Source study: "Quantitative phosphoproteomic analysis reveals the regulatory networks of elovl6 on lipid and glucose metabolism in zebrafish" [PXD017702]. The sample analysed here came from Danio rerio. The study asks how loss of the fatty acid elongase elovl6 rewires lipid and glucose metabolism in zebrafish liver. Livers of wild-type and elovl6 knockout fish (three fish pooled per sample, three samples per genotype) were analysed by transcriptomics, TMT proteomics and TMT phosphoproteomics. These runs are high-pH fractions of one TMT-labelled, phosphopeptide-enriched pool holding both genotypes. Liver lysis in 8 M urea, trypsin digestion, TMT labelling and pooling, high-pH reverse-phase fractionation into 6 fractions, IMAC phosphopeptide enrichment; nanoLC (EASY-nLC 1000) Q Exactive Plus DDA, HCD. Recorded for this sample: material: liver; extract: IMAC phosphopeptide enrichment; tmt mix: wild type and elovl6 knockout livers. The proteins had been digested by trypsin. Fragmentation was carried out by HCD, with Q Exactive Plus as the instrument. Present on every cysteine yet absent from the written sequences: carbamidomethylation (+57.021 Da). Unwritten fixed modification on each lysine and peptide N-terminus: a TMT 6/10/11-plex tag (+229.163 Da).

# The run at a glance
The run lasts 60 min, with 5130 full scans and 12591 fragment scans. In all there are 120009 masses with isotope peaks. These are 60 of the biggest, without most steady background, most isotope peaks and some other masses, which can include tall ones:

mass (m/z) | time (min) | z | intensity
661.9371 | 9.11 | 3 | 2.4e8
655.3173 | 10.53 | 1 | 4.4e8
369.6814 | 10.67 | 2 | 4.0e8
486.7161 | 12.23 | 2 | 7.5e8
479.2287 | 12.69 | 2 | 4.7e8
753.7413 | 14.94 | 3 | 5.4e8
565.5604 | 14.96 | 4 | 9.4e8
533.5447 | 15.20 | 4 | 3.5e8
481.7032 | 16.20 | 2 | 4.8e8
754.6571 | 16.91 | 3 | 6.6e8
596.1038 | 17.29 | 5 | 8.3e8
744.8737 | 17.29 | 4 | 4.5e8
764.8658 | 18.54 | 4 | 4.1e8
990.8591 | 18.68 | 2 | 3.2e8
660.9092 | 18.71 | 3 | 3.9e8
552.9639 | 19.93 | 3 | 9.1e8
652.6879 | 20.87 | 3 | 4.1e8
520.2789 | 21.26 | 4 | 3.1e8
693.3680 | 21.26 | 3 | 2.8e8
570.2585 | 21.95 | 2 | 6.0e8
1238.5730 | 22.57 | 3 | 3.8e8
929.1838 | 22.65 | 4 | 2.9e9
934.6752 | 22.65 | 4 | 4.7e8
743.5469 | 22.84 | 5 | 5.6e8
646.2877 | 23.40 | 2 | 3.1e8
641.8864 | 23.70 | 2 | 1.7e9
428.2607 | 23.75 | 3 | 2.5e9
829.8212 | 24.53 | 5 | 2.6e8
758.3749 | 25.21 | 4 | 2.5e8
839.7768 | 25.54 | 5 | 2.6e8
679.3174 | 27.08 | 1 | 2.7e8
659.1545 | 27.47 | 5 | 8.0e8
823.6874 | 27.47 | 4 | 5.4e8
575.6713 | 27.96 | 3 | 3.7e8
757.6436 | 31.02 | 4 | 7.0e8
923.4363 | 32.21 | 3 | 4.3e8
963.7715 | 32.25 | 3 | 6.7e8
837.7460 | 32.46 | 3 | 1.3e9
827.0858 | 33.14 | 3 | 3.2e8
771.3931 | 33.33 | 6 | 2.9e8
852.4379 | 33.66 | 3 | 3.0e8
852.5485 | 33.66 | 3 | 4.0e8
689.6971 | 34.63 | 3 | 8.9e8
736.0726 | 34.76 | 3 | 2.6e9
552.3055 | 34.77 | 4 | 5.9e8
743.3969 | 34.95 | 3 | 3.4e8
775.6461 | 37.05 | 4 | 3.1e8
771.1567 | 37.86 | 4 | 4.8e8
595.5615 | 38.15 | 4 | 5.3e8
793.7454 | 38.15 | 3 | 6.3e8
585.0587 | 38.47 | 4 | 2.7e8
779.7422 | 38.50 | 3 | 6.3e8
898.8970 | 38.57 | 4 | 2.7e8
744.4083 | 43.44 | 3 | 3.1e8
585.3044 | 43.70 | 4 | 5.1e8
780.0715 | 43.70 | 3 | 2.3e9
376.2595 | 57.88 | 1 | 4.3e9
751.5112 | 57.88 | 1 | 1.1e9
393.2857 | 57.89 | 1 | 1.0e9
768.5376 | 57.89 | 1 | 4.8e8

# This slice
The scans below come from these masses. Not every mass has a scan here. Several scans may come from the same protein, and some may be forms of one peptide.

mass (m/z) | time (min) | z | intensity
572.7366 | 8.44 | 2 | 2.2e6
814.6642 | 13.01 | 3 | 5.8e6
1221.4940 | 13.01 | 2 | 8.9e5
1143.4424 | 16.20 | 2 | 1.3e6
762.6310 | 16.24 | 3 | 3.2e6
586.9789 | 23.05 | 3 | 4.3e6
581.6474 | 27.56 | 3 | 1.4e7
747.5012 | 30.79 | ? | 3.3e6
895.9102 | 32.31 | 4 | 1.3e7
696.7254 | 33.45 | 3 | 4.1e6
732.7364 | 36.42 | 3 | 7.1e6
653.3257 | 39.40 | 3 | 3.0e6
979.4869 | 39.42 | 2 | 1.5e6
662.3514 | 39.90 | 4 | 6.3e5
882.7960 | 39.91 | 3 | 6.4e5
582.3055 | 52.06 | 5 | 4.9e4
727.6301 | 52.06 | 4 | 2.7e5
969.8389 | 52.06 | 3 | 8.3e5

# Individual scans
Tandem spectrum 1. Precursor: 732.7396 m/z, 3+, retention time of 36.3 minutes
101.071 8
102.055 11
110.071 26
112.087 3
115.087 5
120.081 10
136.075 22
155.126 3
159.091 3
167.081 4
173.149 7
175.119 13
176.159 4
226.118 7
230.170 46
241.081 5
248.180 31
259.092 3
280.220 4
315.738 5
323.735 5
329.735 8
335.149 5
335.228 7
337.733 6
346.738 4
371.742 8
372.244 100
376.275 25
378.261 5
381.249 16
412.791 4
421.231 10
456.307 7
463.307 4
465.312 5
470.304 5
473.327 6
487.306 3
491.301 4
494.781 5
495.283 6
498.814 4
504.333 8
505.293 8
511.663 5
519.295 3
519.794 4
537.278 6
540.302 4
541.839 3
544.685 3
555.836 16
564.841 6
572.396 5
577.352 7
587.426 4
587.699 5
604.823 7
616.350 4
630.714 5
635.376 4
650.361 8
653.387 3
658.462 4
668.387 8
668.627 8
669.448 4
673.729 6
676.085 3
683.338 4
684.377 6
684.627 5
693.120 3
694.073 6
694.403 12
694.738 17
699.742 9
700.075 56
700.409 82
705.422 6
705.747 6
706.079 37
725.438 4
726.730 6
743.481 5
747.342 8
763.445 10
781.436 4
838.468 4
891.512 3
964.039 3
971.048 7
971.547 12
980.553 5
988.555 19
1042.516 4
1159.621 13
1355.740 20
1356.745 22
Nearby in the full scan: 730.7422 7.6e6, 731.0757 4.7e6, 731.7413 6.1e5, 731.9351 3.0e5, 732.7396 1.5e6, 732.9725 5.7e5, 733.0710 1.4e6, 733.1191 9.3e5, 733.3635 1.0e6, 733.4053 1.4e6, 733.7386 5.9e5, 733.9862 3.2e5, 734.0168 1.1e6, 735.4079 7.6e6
Interpreted peaks:
mz,ion
175.119,y1 +R
537.278,y4 +QFS
650.361,y5 +I
763.445,y6 +L
988.555,y8 +PQ
494.781,y8++
1159.621,y10 +GN
1355.740,y12 +PV
337.733,b2++ +SK
421.231,b3++ +S[+79.9663]
519.295,b5++ +PV
604.823,b7++ +GN
743.481,b3-H3PO4
372.244,b3-H3PO4++
470.304,b5-H3PO4++
498.814,b6-H3PO4++
555.836,b7-H3PO4++
668.387,b9-H3PO4++
700.075,parent-H3PO4+++
726.730,parent-H2O+++
101.071,imm Q
112.087,imm R-NH3
120.081,imm F
230.170,cleaved tag
519.794,b5++ isotope
700.409,parent-H3PO4+++ isotope
1356.745,y12 isotope
Shortlist:
#1 SKS[+79.9663]PVGNPQLIQFSR (0.98)

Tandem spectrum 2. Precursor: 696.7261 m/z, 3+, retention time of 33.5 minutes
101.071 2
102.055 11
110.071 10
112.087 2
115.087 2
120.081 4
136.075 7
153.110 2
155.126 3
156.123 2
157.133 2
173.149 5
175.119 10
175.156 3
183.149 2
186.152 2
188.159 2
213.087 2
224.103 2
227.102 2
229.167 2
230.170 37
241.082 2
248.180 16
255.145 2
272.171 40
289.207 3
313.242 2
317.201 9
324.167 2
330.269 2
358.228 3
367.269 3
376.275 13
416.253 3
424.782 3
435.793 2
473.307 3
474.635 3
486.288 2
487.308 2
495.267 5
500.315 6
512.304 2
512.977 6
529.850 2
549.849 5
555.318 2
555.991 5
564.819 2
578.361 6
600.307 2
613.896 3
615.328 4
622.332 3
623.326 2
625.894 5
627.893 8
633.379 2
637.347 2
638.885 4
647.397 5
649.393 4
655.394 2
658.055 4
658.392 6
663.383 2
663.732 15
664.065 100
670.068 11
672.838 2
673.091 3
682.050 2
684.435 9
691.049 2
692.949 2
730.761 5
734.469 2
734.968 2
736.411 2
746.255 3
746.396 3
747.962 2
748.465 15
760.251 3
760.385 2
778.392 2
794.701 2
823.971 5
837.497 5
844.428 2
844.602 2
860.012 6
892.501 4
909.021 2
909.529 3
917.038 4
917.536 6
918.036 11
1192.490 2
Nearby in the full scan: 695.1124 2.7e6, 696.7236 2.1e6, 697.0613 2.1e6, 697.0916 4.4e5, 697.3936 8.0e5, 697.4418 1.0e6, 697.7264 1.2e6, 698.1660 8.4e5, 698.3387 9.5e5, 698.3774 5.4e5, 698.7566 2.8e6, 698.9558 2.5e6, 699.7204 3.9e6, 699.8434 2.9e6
Interpreted peaks:
mz,ion
175.119,y1 +R
272.171,y2 +P
317.201,b1 +S
435.793,b4++ +PVK
500.315,b5++ +E
549.849,b6++ +V
578.361,b7++ +G
627.893,b8++ +V
684.435,b9++ +L
748.465,b10++ +Q
255.145,y2-NH3
495.267,y5-H3PO4
623.326,y6-H3PO4
736.411,y7-H3PO4
892.501,y9-H3PO4
837.497,y14-H3PO4++
860.012,b13-H3PO4++
289.207,a1
664.065,parent-H3PO4+++
691.049,parent-NH3+++
487.308,internal KE
101.071,imm Q
102.055,imm E
112.087,imm R-NH3
230.170,cleaved tag
Shortlist:
#1 SPVKEVGVLQPGS[+79.9663]PR (0.99)

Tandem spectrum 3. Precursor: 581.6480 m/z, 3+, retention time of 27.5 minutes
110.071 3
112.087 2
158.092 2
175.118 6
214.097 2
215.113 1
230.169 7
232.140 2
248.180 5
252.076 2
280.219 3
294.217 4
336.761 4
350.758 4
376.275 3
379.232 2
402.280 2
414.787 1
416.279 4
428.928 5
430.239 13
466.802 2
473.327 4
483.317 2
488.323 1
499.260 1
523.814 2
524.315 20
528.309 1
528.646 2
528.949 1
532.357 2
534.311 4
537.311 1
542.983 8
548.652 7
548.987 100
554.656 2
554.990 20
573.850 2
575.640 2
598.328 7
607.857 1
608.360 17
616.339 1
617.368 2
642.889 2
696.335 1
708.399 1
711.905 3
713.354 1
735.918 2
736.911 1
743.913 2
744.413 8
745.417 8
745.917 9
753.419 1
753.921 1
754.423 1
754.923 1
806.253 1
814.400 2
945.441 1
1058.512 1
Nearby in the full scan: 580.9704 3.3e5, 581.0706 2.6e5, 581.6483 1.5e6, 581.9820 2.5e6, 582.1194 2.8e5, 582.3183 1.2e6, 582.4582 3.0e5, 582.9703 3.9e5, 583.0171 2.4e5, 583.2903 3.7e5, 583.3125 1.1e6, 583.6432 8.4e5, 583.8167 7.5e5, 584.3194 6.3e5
Interpreted peaks:
mz,ion
175.118,y1 +R
232.140,y2 +G
430.239,y4 +PT
294.217,b1++ +K
350.758,b2++ +I
416.279,b3++ +M
466.802,b4++ +T
524.315,b5++ +D
573.850,b6++ +V
158.092,y1-NH3
215.113,y2-NH3
499.260,y5-H3PO4
598.328,y6-H3PO4
713.354,y7-H3PO4
814.400,y8-H3PO4
945.441,y9-H3PO4
608.360,b7-H3PO4++
735.918,b10-H3PO4++
548.987,parent-H3PO4+++
575.640,parent-H2O+++
112.087,imm R-NH3
230.169,cleaved tag
Shortlist:
#1 KIMTDVS[+79.9663]PTGR (0.99)

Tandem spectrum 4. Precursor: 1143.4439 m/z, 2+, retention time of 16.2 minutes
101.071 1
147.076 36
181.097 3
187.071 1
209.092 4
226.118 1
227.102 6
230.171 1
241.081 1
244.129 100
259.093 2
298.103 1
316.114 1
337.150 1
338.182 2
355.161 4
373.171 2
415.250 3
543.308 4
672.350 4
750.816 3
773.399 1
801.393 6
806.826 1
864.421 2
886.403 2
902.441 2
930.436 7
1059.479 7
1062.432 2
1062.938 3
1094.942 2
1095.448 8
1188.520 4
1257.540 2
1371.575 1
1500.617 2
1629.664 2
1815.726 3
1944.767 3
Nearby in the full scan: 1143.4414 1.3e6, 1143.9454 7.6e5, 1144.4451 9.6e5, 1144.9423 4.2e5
Interpreted peaks:
mz,ion
147.076,y1 +Q
244.129,y2 +P
373.171,y3 +E
415.250,b2 +GQ
543.308,b3 +Q
672.350,b4 +E
801.393,b5 +E
930.436,b6 +E
1059.479,b7 +E
1188.520,b8 +E
226.118,y2-H2O
227.102,y2-NH3
355.161,y3-H2O
1257.540,b9-H3PO4
1371.575,b10-H3PO4
1500.617,b11-H3PO4
1629.664,b12-H3PO4
1815.726,b14-H3PO4
1944.767,b15-H3PO4
773.399,a5
902.441,a6
187.071,internal EG
241.081,internal EE-H2O
259.093,internal EE
298.103,internal EEG-H2O
316.114,internal EEG
101.071,imm Q
230.171,cleaved tag
Shortlist:
#1 GQQEEEEES[+79.9663]NEEGEEPQ (0.99)

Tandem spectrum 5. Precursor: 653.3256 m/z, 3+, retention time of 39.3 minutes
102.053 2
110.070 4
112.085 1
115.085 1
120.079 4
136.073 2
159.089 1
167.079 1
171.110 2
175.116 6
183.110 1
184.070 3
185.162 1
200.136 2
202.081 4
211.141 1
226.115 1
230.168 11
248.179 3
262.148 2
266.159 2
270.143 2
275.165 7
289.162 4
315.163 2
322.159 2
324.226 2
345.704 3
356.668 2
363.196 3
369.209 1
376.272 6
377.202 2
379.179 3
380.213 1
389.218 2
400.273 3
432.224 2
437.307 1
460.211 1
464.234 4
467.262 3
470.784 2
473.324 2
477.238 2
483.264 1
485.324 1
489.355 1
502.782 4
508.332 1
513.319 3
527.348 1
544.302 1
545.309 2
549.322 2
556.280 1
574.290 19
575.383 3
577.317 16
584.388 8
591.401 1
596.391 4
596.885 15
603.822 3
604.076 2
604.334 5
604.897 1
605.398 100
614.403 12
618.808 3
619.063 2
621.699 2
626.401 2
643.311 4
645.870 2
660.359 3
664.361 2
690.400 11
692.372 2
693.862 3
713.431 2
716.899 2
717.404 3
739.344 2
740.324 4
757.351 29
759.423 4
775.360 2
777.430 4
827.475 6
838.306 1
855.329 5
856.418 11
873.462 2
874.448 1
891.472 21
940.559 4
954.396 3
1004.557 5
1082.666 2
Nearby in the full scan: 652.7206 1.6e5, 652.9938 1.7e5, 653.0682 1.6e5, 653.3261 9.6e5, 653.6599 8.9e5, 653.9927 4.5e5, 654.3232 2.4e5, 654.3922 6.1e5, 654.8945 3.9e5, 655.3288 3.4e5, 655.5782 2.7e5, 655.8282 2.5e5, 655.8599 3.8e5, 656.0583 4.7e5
Interpreted peaks:
mz,ion
175.116,y1 +R
262.148,y2 +S
363.196,y3 +T
477.238,y4 +N
574.290,y5 +P
855.329,y7 +NS[+79.9663]
954.396,y8 +V
377.202,b1 +M[+15.9949]
464.234,b2 +S
577.317,b3 +I
690.400,b4 +I
777.430,b5 +S
891.472,b6 +N
1004.557,b7 +L
460.211,y4-NH3
556.280,y5-H2O
643.311,y6-H3PO4
322.159,y6-H3PO4++
757.351,y7-H3PO4
838.306,y7-NH3
379.179,y7-H3PO4++
856.418,y8-H3PO4
739.344,y13-NH3++
513.319,b3-CH4SO
626.401,b4-CH4SO
713.431,b5-CH4SO
759.423,b5-H2O
827.475,b6-CH4SO
873.462,b6-H2O
874.448,b6-NH3
940.559,b7-CH4SO
549.322,a3
315.163,internal ISN
112.085,imm R-NH3
230.168,cleaved tag
Shortlist:
#1 M[+15.9949]SIISNLVNS[+79.9663]PNTSR (0.99)

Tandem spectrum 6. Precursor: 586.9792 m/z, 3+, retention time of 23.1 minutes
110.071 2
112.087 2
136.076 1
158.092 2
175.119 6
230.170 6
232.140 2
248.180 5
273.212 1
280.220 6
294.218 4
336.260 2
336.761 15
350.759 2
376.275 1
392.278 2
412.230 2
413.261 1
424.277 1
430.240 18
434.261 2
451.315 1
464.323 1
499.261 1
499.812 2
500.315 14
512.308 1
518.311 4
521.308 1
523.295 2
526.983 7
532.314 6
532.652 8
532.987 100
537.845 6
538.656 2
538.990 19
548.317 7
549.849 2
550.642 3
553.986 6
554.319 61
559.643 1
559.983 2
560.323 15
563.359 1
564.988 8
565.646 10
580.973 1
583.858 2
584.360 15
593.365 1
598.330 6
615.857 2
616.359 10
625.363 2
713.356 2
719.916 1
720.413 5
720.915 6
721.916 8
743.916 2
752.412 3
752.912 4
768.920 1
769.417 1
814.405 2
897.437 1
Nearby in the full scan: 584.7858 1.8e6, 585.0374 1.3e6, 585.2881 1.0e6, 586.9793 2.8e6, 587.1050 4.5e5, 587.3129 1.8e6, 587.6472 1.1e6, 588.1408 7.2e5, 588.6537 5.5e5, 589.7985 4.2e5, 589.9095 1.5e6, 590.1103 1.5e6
Against scan 3, the neutral mass is about 15.99 Da heavier. The peaks in common include that scan's b1++, b2++, y1, y2 and y4. Shifted by that mass, divided by the ion's charge: scan 3's b3++ to 424.277, b5++ to 532.314.
Interpreted peaks:
mz,ion
175.119,y1 +R
232.140,y2 +G
430.240,y4 +PT
294.218,b1++ +K
350.759,b2++ +I
424.277,b3++ +M[+15.9949]
532.314,b5++ +TD
158.092,y1-NH3
412.230,y4-H2O
499.261,y5-H3PO4
598.330,y6-H3PO4
713.356,y7-H3PO4
814.405,y8-H3PO4
616.359,b7-H3PO4++
743.916,b10-H3PO4++
554.319,parent-H3PO4+++
565.646,parent-CH4SO+++
580.973,parent-H2O+++
112.087,imm R-NH3
230.170,cleaved tag
Shortlist:
#1 KIM[+15.9949]TDVS[+79.9663]PTGR (0.99)

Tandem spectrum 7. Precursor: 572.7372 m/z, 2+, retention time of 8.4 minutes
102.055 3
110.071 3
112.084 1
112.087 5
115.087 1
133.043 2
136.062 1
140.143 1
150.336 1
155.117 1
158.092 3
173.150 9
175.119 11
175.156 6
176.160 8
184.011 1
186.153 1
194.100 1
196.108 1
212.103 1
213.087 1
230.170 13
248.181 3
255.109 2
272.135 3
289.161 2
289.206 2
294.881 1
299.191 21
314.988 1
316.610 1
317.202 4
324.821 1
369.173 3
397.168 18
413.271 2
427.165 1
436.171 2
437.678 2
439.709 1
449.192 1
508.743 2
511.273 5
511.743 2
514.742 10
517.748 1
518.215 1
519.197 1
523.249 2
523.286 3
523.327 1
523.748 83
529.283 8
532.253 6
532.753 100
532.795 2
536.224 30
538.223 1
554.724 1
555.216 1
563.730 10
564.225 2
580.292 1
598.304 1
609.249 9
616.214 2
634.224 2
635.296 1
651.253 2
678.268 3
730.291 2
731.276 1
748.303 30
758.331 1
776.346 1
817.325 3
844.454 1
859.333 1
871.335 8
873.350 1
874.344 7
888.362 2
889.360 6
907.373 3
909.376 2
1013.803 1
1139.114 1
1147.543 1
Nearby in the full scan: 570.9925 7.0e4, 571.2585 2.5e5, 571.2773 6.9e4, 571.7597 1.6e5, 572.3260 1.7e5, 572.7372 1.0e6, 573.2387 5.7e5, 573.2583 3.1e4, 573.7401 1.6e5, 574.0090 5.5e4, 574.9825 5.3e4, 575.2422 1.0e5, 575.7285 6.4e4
Interpreted peaks:
mz,ion
175.119,y1 +R
289.161,y2 +N
449.192,y3 +C
536.224,y4 +S
651.253,y5 +D
748.303,y6 +P
397.168,b1 +S[+79.9663]
609.249,b3 +PD
158.092,y1-NH3
272.135,y2-NH3
518.215,y4-H2O
519.197,y4-NH3
634.224,y5-NH3
730.291,y6-H2O
731.276,y6-NH3
511.273,b3-H3PO4
598.304,b4-H3PO4
678.268,b4-H2O
758.331,b5-H3PO4
369.173,a1
523.748,parent-H3PO4++
563.730,parent-H2O++
564.225,parent-NH3++
213.087,internal PD
112.087,imm R-NH3
133.043,imm C(cam)
230.170,cleaved tag
Shortlist:
#1 S[+79.9663]PDSCNR (0.99)

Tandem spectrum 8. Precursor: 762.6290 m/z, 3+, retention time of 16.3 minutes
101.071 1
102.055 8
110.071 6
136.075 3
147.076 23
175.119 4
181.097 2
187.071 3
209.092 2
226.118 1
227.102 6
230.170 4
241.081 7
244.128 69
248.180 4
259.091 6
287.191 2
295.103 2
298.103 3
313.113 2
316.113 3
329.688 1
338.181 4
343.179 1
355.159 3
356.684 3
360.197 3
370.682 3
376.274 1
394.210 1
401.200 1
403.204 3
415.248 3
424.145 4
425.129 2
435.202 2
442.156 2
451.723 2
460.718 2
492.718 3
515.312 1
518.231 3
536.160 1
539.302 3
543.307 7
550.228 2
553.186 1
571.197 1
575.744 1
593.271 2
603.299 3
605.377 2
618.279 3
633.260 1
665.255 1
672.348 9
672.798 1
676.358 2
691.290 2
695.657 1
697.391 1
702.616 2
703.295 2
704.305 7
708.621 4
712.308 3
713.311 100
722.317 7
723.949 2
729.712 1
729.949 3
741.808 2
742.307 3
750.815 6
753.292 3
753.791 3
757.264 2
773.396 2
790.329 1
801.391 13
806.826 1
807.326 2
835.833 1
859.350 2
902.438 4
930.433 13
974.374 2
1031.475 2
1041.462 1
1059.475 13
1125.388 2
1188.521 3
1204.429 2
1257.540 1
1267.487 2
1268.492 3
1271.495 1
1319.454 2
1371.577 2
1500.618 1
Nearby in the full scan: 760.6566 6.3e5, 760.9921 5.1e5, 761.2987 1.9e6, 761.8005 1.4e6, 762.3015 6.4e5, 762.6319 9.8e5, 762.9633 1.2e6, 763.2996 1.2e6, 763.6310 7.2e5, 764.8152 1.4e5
Same neutral mass as scan 4, at another charge and at about the same time. The peaks in common include scan 4's b3, b4, b5, b6, b7, b8, y1 and y2.
Interpreted peaks:
mz,ion
147.076,y1 +Q
244.128,y2 +P
287.191,b1 +G
415.248,b2 +Q
543.307,b3 +Q
672.348,b4 +E
801.391,b5 +E
930.433,b6 +E
1059.475,b7 +E
1188.521,b8 +E
226.118,y2-H2O
227.102,y2-NH3
355.159,y3-H2O
1041.462,b7-H2O
1257.540,b9-H3PO4
1371.577,b10-H3PO4
1500.618,b11-H3PO4
515.312,a3
773.396,a5
902.438,a6
1031.475,a7
298.103,internal EEG-H2O
316.113,internal EEG
101.071,imm Q
102.055,imm E
230.170,cleaved tag
Shortlist:
#1 GQQEEEEES[+79.9663]NEEGEEPQ (0.99)

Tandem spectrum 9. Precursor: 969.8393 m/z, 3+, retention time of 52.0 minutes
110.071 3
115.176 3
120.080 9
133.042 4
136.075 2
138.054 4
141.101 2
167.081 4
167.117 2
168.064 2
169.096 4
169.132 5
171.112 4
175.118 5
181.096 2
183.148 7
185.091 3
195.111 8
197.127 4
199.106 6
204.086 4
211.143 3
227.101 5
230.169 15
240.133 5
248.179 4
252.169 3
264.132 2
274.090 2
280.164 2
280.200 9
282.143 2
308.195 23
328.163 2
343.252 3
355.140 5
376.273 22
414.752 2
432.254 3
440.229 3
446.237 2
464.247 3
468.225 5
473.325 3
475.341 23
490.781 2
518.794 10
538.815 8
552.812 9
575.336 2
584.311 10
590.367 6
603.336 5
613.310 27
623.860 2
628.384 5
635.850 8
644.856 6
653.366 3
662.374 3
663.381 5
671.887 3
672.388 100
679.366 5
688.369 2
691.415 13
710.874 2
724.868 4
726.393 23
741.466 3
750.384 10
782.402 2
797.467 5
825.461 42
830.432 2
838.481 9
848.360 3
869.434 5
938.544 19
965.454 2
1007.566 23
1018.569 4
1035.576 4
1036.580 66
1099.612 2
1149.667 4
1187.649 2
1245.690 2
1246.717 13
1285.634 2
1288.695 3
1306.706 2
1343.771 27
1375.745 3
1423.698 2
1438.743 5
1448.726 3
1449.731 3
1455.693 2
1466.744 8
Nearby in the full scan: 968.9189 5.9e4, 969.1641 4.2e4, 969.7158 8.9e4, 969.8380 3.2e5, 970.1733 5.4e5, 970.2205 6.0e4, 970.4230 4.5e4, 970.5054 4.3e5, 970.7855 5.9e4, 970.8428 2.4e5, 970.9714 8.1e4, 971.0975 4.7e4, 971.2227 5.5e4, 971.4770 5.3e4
Interpreted peaks:
mz,ion
376.273,y1 +K
475.341,y2 +V
590.367,y3 +D
691.415,y4 +T
838.481,y5 +F
1036.580,y7 +PT
518.794,y7++
1149.667,y8 +L
575.336,y8++
1246.717,y9 +P
623.860,y9++
1343.771,y10 +P
672.388,y10++
613.310,b5
726.393,b6 +L
825.461,b7 +V
938.544,b8 +I
1018.569,y7-H2O
663.381,y10-H2O++
1007.566,b9-H3PO4
1285.634,b11-H2O
1306.706,b12-H3PO4
1466.744,b13-H3PO4
797.467,a7
167.117,internal PP-CO
171.112,internal PT-CO
181.096,internal PT-H2O
183.148,internal PL-CO
195.111,internal PP
199.106,internal PT
211.143,internal PL
308.195,internal PPL
355.140,internal CPP
468.225,internal CPPL
653.366,internal PPLPTF
120.080,imm F
133.042,imm C(cam)
230.169,cleaved tag
Shortlist:
#1 GGPGDLVIS[+79.9663]PTTCPPLPTFTDVK (0.99)

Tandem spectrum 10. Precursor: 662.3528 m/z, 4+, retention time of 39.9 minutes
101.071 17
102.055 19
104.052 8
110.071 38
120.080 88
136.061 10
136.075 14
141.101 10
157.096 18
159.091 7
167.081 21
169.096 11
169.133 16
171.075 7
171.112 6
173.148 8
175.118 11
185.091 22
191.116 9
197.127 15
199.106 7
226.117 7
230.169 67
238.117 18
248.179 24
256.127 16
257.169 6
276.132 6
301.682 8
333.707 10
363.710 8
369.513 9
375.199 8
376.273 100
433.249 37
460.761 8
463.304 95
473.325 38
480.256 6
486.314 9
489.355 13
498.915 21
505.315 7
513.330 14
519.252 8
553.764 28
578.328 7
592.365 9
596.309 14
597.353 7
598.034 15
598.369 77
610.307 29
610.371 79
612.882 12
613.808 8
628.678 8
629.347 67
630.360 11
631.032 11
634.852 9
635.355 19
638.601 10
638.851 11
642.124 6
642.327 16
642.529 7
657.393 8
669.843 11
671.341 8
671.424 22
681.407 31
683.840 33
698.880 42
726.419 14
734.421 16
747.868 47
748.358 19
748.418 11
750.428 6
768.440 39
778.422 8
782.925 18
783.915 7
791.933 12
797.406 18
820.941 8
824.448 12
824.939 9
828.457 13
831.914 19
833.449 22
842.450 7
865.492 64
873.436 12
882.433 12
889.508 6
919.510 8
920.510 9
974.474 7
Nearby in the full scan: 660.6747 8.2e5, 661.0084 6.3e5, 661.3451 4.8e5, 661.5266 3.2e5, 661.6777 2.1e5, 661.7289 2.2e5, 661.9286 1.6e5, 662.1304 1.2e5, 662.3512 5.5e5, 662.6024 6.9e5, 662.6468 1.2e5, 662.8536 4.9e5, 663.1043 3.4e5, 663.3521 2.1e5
Interpreted peaks:
mz,ion
376.273,y1 +K
463.304,y2 +S
610.371,y3 +F
681.407,y4 +A
768.440,y5 +S
865.492,y6 +P
433.249,y6++
657.393,b3 +RRD
553.764,b7++
369.513,b7+++
610.307,b8++ +L
683.840,b9++ +F
747.868,b10++ +Q
498.915,b10+++
797.406,b11++ +V
592.365,y3-H2O
750.428,y5-H2O
726.419,b4-H3PO4
363.710,b4-H3PO4++
634.852,b9-H3PO4++
698.880,b10-H3PO4++
748.418,b11-H3PO4++
791.933,b12-H3PO4++
831.914,b12-H2O++
842.450,b13-H3PO4++
882.433,b13-H2O++
974.474,b15-H2O++
157.096,internal PS-CO
167.081,internal PS-H2O
171.112,internal TP-CO
185.091,internal PS
199.106,internal TP
238.117,internal PSA-H2O
256.127,internal PSA
276.132,internal FQ
375.199,internal FQV
101.071,imm Q
120.080,imm F
230.169,cleaved tag
Shortlist:
#1 RRDS[+79.9663]PGQLFQVSTPSAFSK (0.99)

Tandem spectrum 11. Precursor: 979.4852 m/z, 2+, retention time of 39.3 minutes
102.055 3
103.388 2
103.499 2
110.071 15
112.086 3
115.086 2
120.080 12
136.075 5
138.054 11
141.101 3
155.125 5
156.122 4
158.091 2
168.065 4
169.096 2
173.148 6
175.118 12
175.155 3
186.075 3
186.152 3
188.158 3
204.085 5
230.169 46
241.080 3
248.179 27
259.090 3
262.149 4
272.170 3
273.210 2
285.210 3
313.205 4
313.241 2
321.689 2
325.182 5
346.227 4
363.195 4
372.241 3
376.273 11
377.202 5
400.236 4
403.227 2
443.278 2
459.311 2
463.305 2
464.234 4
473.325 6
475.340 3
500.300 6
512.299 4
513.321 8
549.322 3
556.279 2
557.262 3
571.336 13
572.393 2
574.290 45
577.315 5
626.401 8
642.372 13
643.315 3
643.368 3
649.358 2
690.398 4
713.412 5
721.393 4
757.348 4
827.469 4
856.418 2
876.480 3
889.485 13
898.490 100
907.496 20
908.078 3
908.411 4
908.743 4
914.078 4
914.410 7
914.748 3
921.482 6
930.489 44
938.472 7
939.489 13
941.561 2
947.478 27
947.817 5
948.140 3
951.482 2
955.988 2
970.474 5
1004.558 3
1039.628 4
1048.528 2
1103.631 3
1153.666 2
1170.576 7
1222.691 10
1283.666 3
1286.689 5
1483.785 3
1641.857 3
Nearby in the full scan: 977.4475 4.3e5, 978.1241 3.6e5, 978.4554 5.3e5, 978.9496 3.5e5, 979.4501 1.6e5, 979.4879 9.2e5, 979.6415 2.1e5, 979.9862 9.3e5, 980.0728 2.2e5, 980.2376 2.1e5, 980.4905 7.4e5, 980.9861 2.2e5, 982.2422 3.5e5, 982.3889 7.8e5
Same neutral mass as scan 5, in a different charge state and at about the same time. Recurring here: that scan's b2, b3, b4, b7, y1, y2, y3 and y5.
Interpreted peaks:
mz,ion
175.118,y1 +R
262.149,y2 +S
363.195,y3 +T
574.290,y5 +PN
377.202,b1 +M[+15.9949]
464.234,b2 +S
577.315,b3 +I
690.398,b4 +I
1004.558,b7 +SNL
1103.631,b8 +V
158.091,y1-NH3
556.279,y5-H2O
557.262,y5-NH3
643.315,y6-H3PO4
757.348,y7-H3PO4
856.418,y8-H3PO4
1170.576,y11-H3PO4
1283.666,y12-H3PO4
1483.785,y14-H3PO4
400.236,b2-CH4SO
513.321,b3-CH4SO
626.401,b4-CH4SO
1039.628,b8-CH4SO
1153.666,b9-CH4SO
1286.689,b10-H3PO4
549.322,a3
930.489,parent-H3PO4++
947.478,parent-CH4SO++
970.474,parent-H2O++
112.086,imm R-NH3
230.169,cleaved tag
Shortlist:
#1 M[+15.9949]SIISNLVNS[+79.9663]PNTSR (0.99)

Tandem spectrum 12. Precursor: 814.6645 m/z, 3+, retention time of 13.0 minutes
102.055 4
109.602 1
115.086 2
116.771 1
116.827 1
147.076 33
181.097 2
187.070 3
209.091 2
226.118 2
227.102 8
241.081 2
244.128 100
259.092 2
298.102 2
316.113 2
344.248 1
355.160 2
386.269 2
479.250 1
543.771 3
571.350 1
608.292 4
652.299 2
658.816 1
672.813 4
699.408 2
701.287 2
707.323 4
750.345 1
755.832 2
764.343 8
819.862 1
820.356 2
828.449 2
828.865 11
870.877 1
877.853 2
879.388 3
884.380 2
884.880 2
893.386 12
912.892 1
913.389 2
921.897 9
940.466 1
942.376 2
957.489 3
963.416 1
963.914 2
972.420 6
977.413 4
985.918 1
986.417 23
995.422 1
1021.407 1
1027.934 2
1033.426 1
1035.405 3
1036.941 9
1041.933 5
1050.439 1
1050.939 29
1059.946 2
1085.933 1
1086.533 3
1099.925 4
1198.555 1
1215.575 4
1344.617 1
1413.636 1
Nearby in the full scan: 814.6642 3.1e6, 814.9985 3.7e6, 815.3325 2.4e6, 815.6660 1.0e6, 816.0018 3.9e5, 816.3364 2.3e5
Relative to scan 4, the neutral mass is about 156.10 Da heavier. Shared peaks include that scan's y1 and y2. Shifted by that mass: scan 4's b2 to 571.350 (b3 here), b3 to 699.408 (b4 here), b4 to 828.449 (b5 here), b5 to 957.489 (b6 here), b6 to 1086.533 (b7 here).
Interpreted peaks:
mz,ion
147.076,y1 +Q
244.128,y2 +P
386.269,b1 +R
571.350,b3 +GQ
699.408,b4 +Q
828.449,b5 +E
957.489,b6 +E
479.250,b6++
1086.533,b7 +E
543.771,b7++
1215.575,b8 +E
608.292,b8++
1344.617,b9 +E
672.813,b9++
877.853,b12++ +S[+79.9663]NE
942.376,b13++ +E
1035.405,b15++ +GE
1099.925,b16++ +E
226.118,y2-H2O
227.102,y2-NH3
355.160,y3-H2O
940.466,b6-NH3
1198.555,b8-NH3
1413.636,b10-H3PO4
707.323,b10-H3PO4++
764.343,b11-H3PO4++
828.865,b12-H3PO4++
893.386,b13-H3PO4++
921.897,b14-H3PO4++
986.417,b15-H3PO4++
1050.939,b16-H3PO4++
187.070,internal EG
241.081,internal EE-H2O
259.092,internal EE
298.102,internal EEG-H2O
316.113,internal EEG
102.055,imm E
Shortlist:
#1 RGQQEEEEES[+79.9663]NEEGEEPQ (0.99)

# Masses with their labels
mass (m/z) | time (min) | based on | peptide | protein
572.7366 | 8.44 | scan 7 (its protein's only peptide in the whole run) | S[+79.9663]PDSCNR | mllt1b (rests on one peptide)
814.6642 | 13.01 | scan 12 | RGQQEEEEES[+79.9663]NEEGEEPQ | cdc123
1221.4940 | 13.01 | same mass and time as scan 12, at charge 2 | RGQQEEEEES[+79.9663]NEEGEEPQ | cdc123
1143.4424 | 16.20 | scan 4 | GQQEEEEES[+79.9663]NEEGEEPQ | cdc123
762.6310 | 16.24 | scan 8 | GQQEEEEES[+79.9663]NEEGEEPQ | cdc123
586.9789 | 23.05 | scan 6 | KIM[+15.9949]TDVS[+79.9663]PTGR | crybg1a
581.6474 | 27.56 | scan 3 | KIMTDVS[+79.9663]PTGR | crybg1a
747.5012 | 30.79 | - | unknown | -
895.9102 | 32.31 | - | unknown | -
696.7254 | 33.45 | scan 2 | SPVKEVGVLQPGS[+79.9663]PR | crybg1a
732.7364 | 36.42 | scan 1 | SKS[+79.9663]PVGNPQLIQFSR | marf1
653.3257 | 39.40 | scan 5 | M[+15.9949]SIISNLVNS[+79.9663]PNTSR | crybg1a
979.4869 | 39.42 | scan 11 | M[+15.9949]SIISNLVNS[+79.9663]PNTSR | crybg1a
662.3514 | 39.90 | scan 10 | RRDS[+79.9663]PGQLFQVSTPSAFSK | marf1
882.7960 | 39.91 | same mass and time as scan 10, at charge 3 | RRDS[+79.9663]PGQLFQVSTPSAFSK | marf1
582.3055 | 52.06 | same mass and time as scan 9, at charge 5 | GGPGDLVIS[+79.9663]PTTCPPLPTFTDVK | crybg1a
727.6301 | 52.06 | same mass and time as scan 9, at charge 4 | GGPGDLVIS[+79.9663]PTTCPPLPTFTDVK | crybg1a
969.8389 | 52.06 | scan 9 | GGPGDLVIS[+79.9663]PTTCPPLPTFTDVK | crybg1a

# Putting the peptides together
- Scans 1 and 10: 2 peptides of Meiosis regulator and mRNA stability factor 1 isoform X1 (marf1, A0AC58JSS4). These scans cover residues 497-515 and 870-884 of its 1465 residues.
- Scans 2, 3, 5, 6, 9 and 11: 4 peptides of Uncharacterized protein crybg1a isoform X1 (crybg1a, A0ACD6B641). These scans cover residues 910-920, 996-1010, 1961-1975 and 2032-2054 of its 2843 residues.
- Scans 4, 8 and 12: 2 peptides of Translation initiation factor eIF2 assembly protein (cdc123, Q6PC40). These scans cover residues 331-348 of its 348 residues.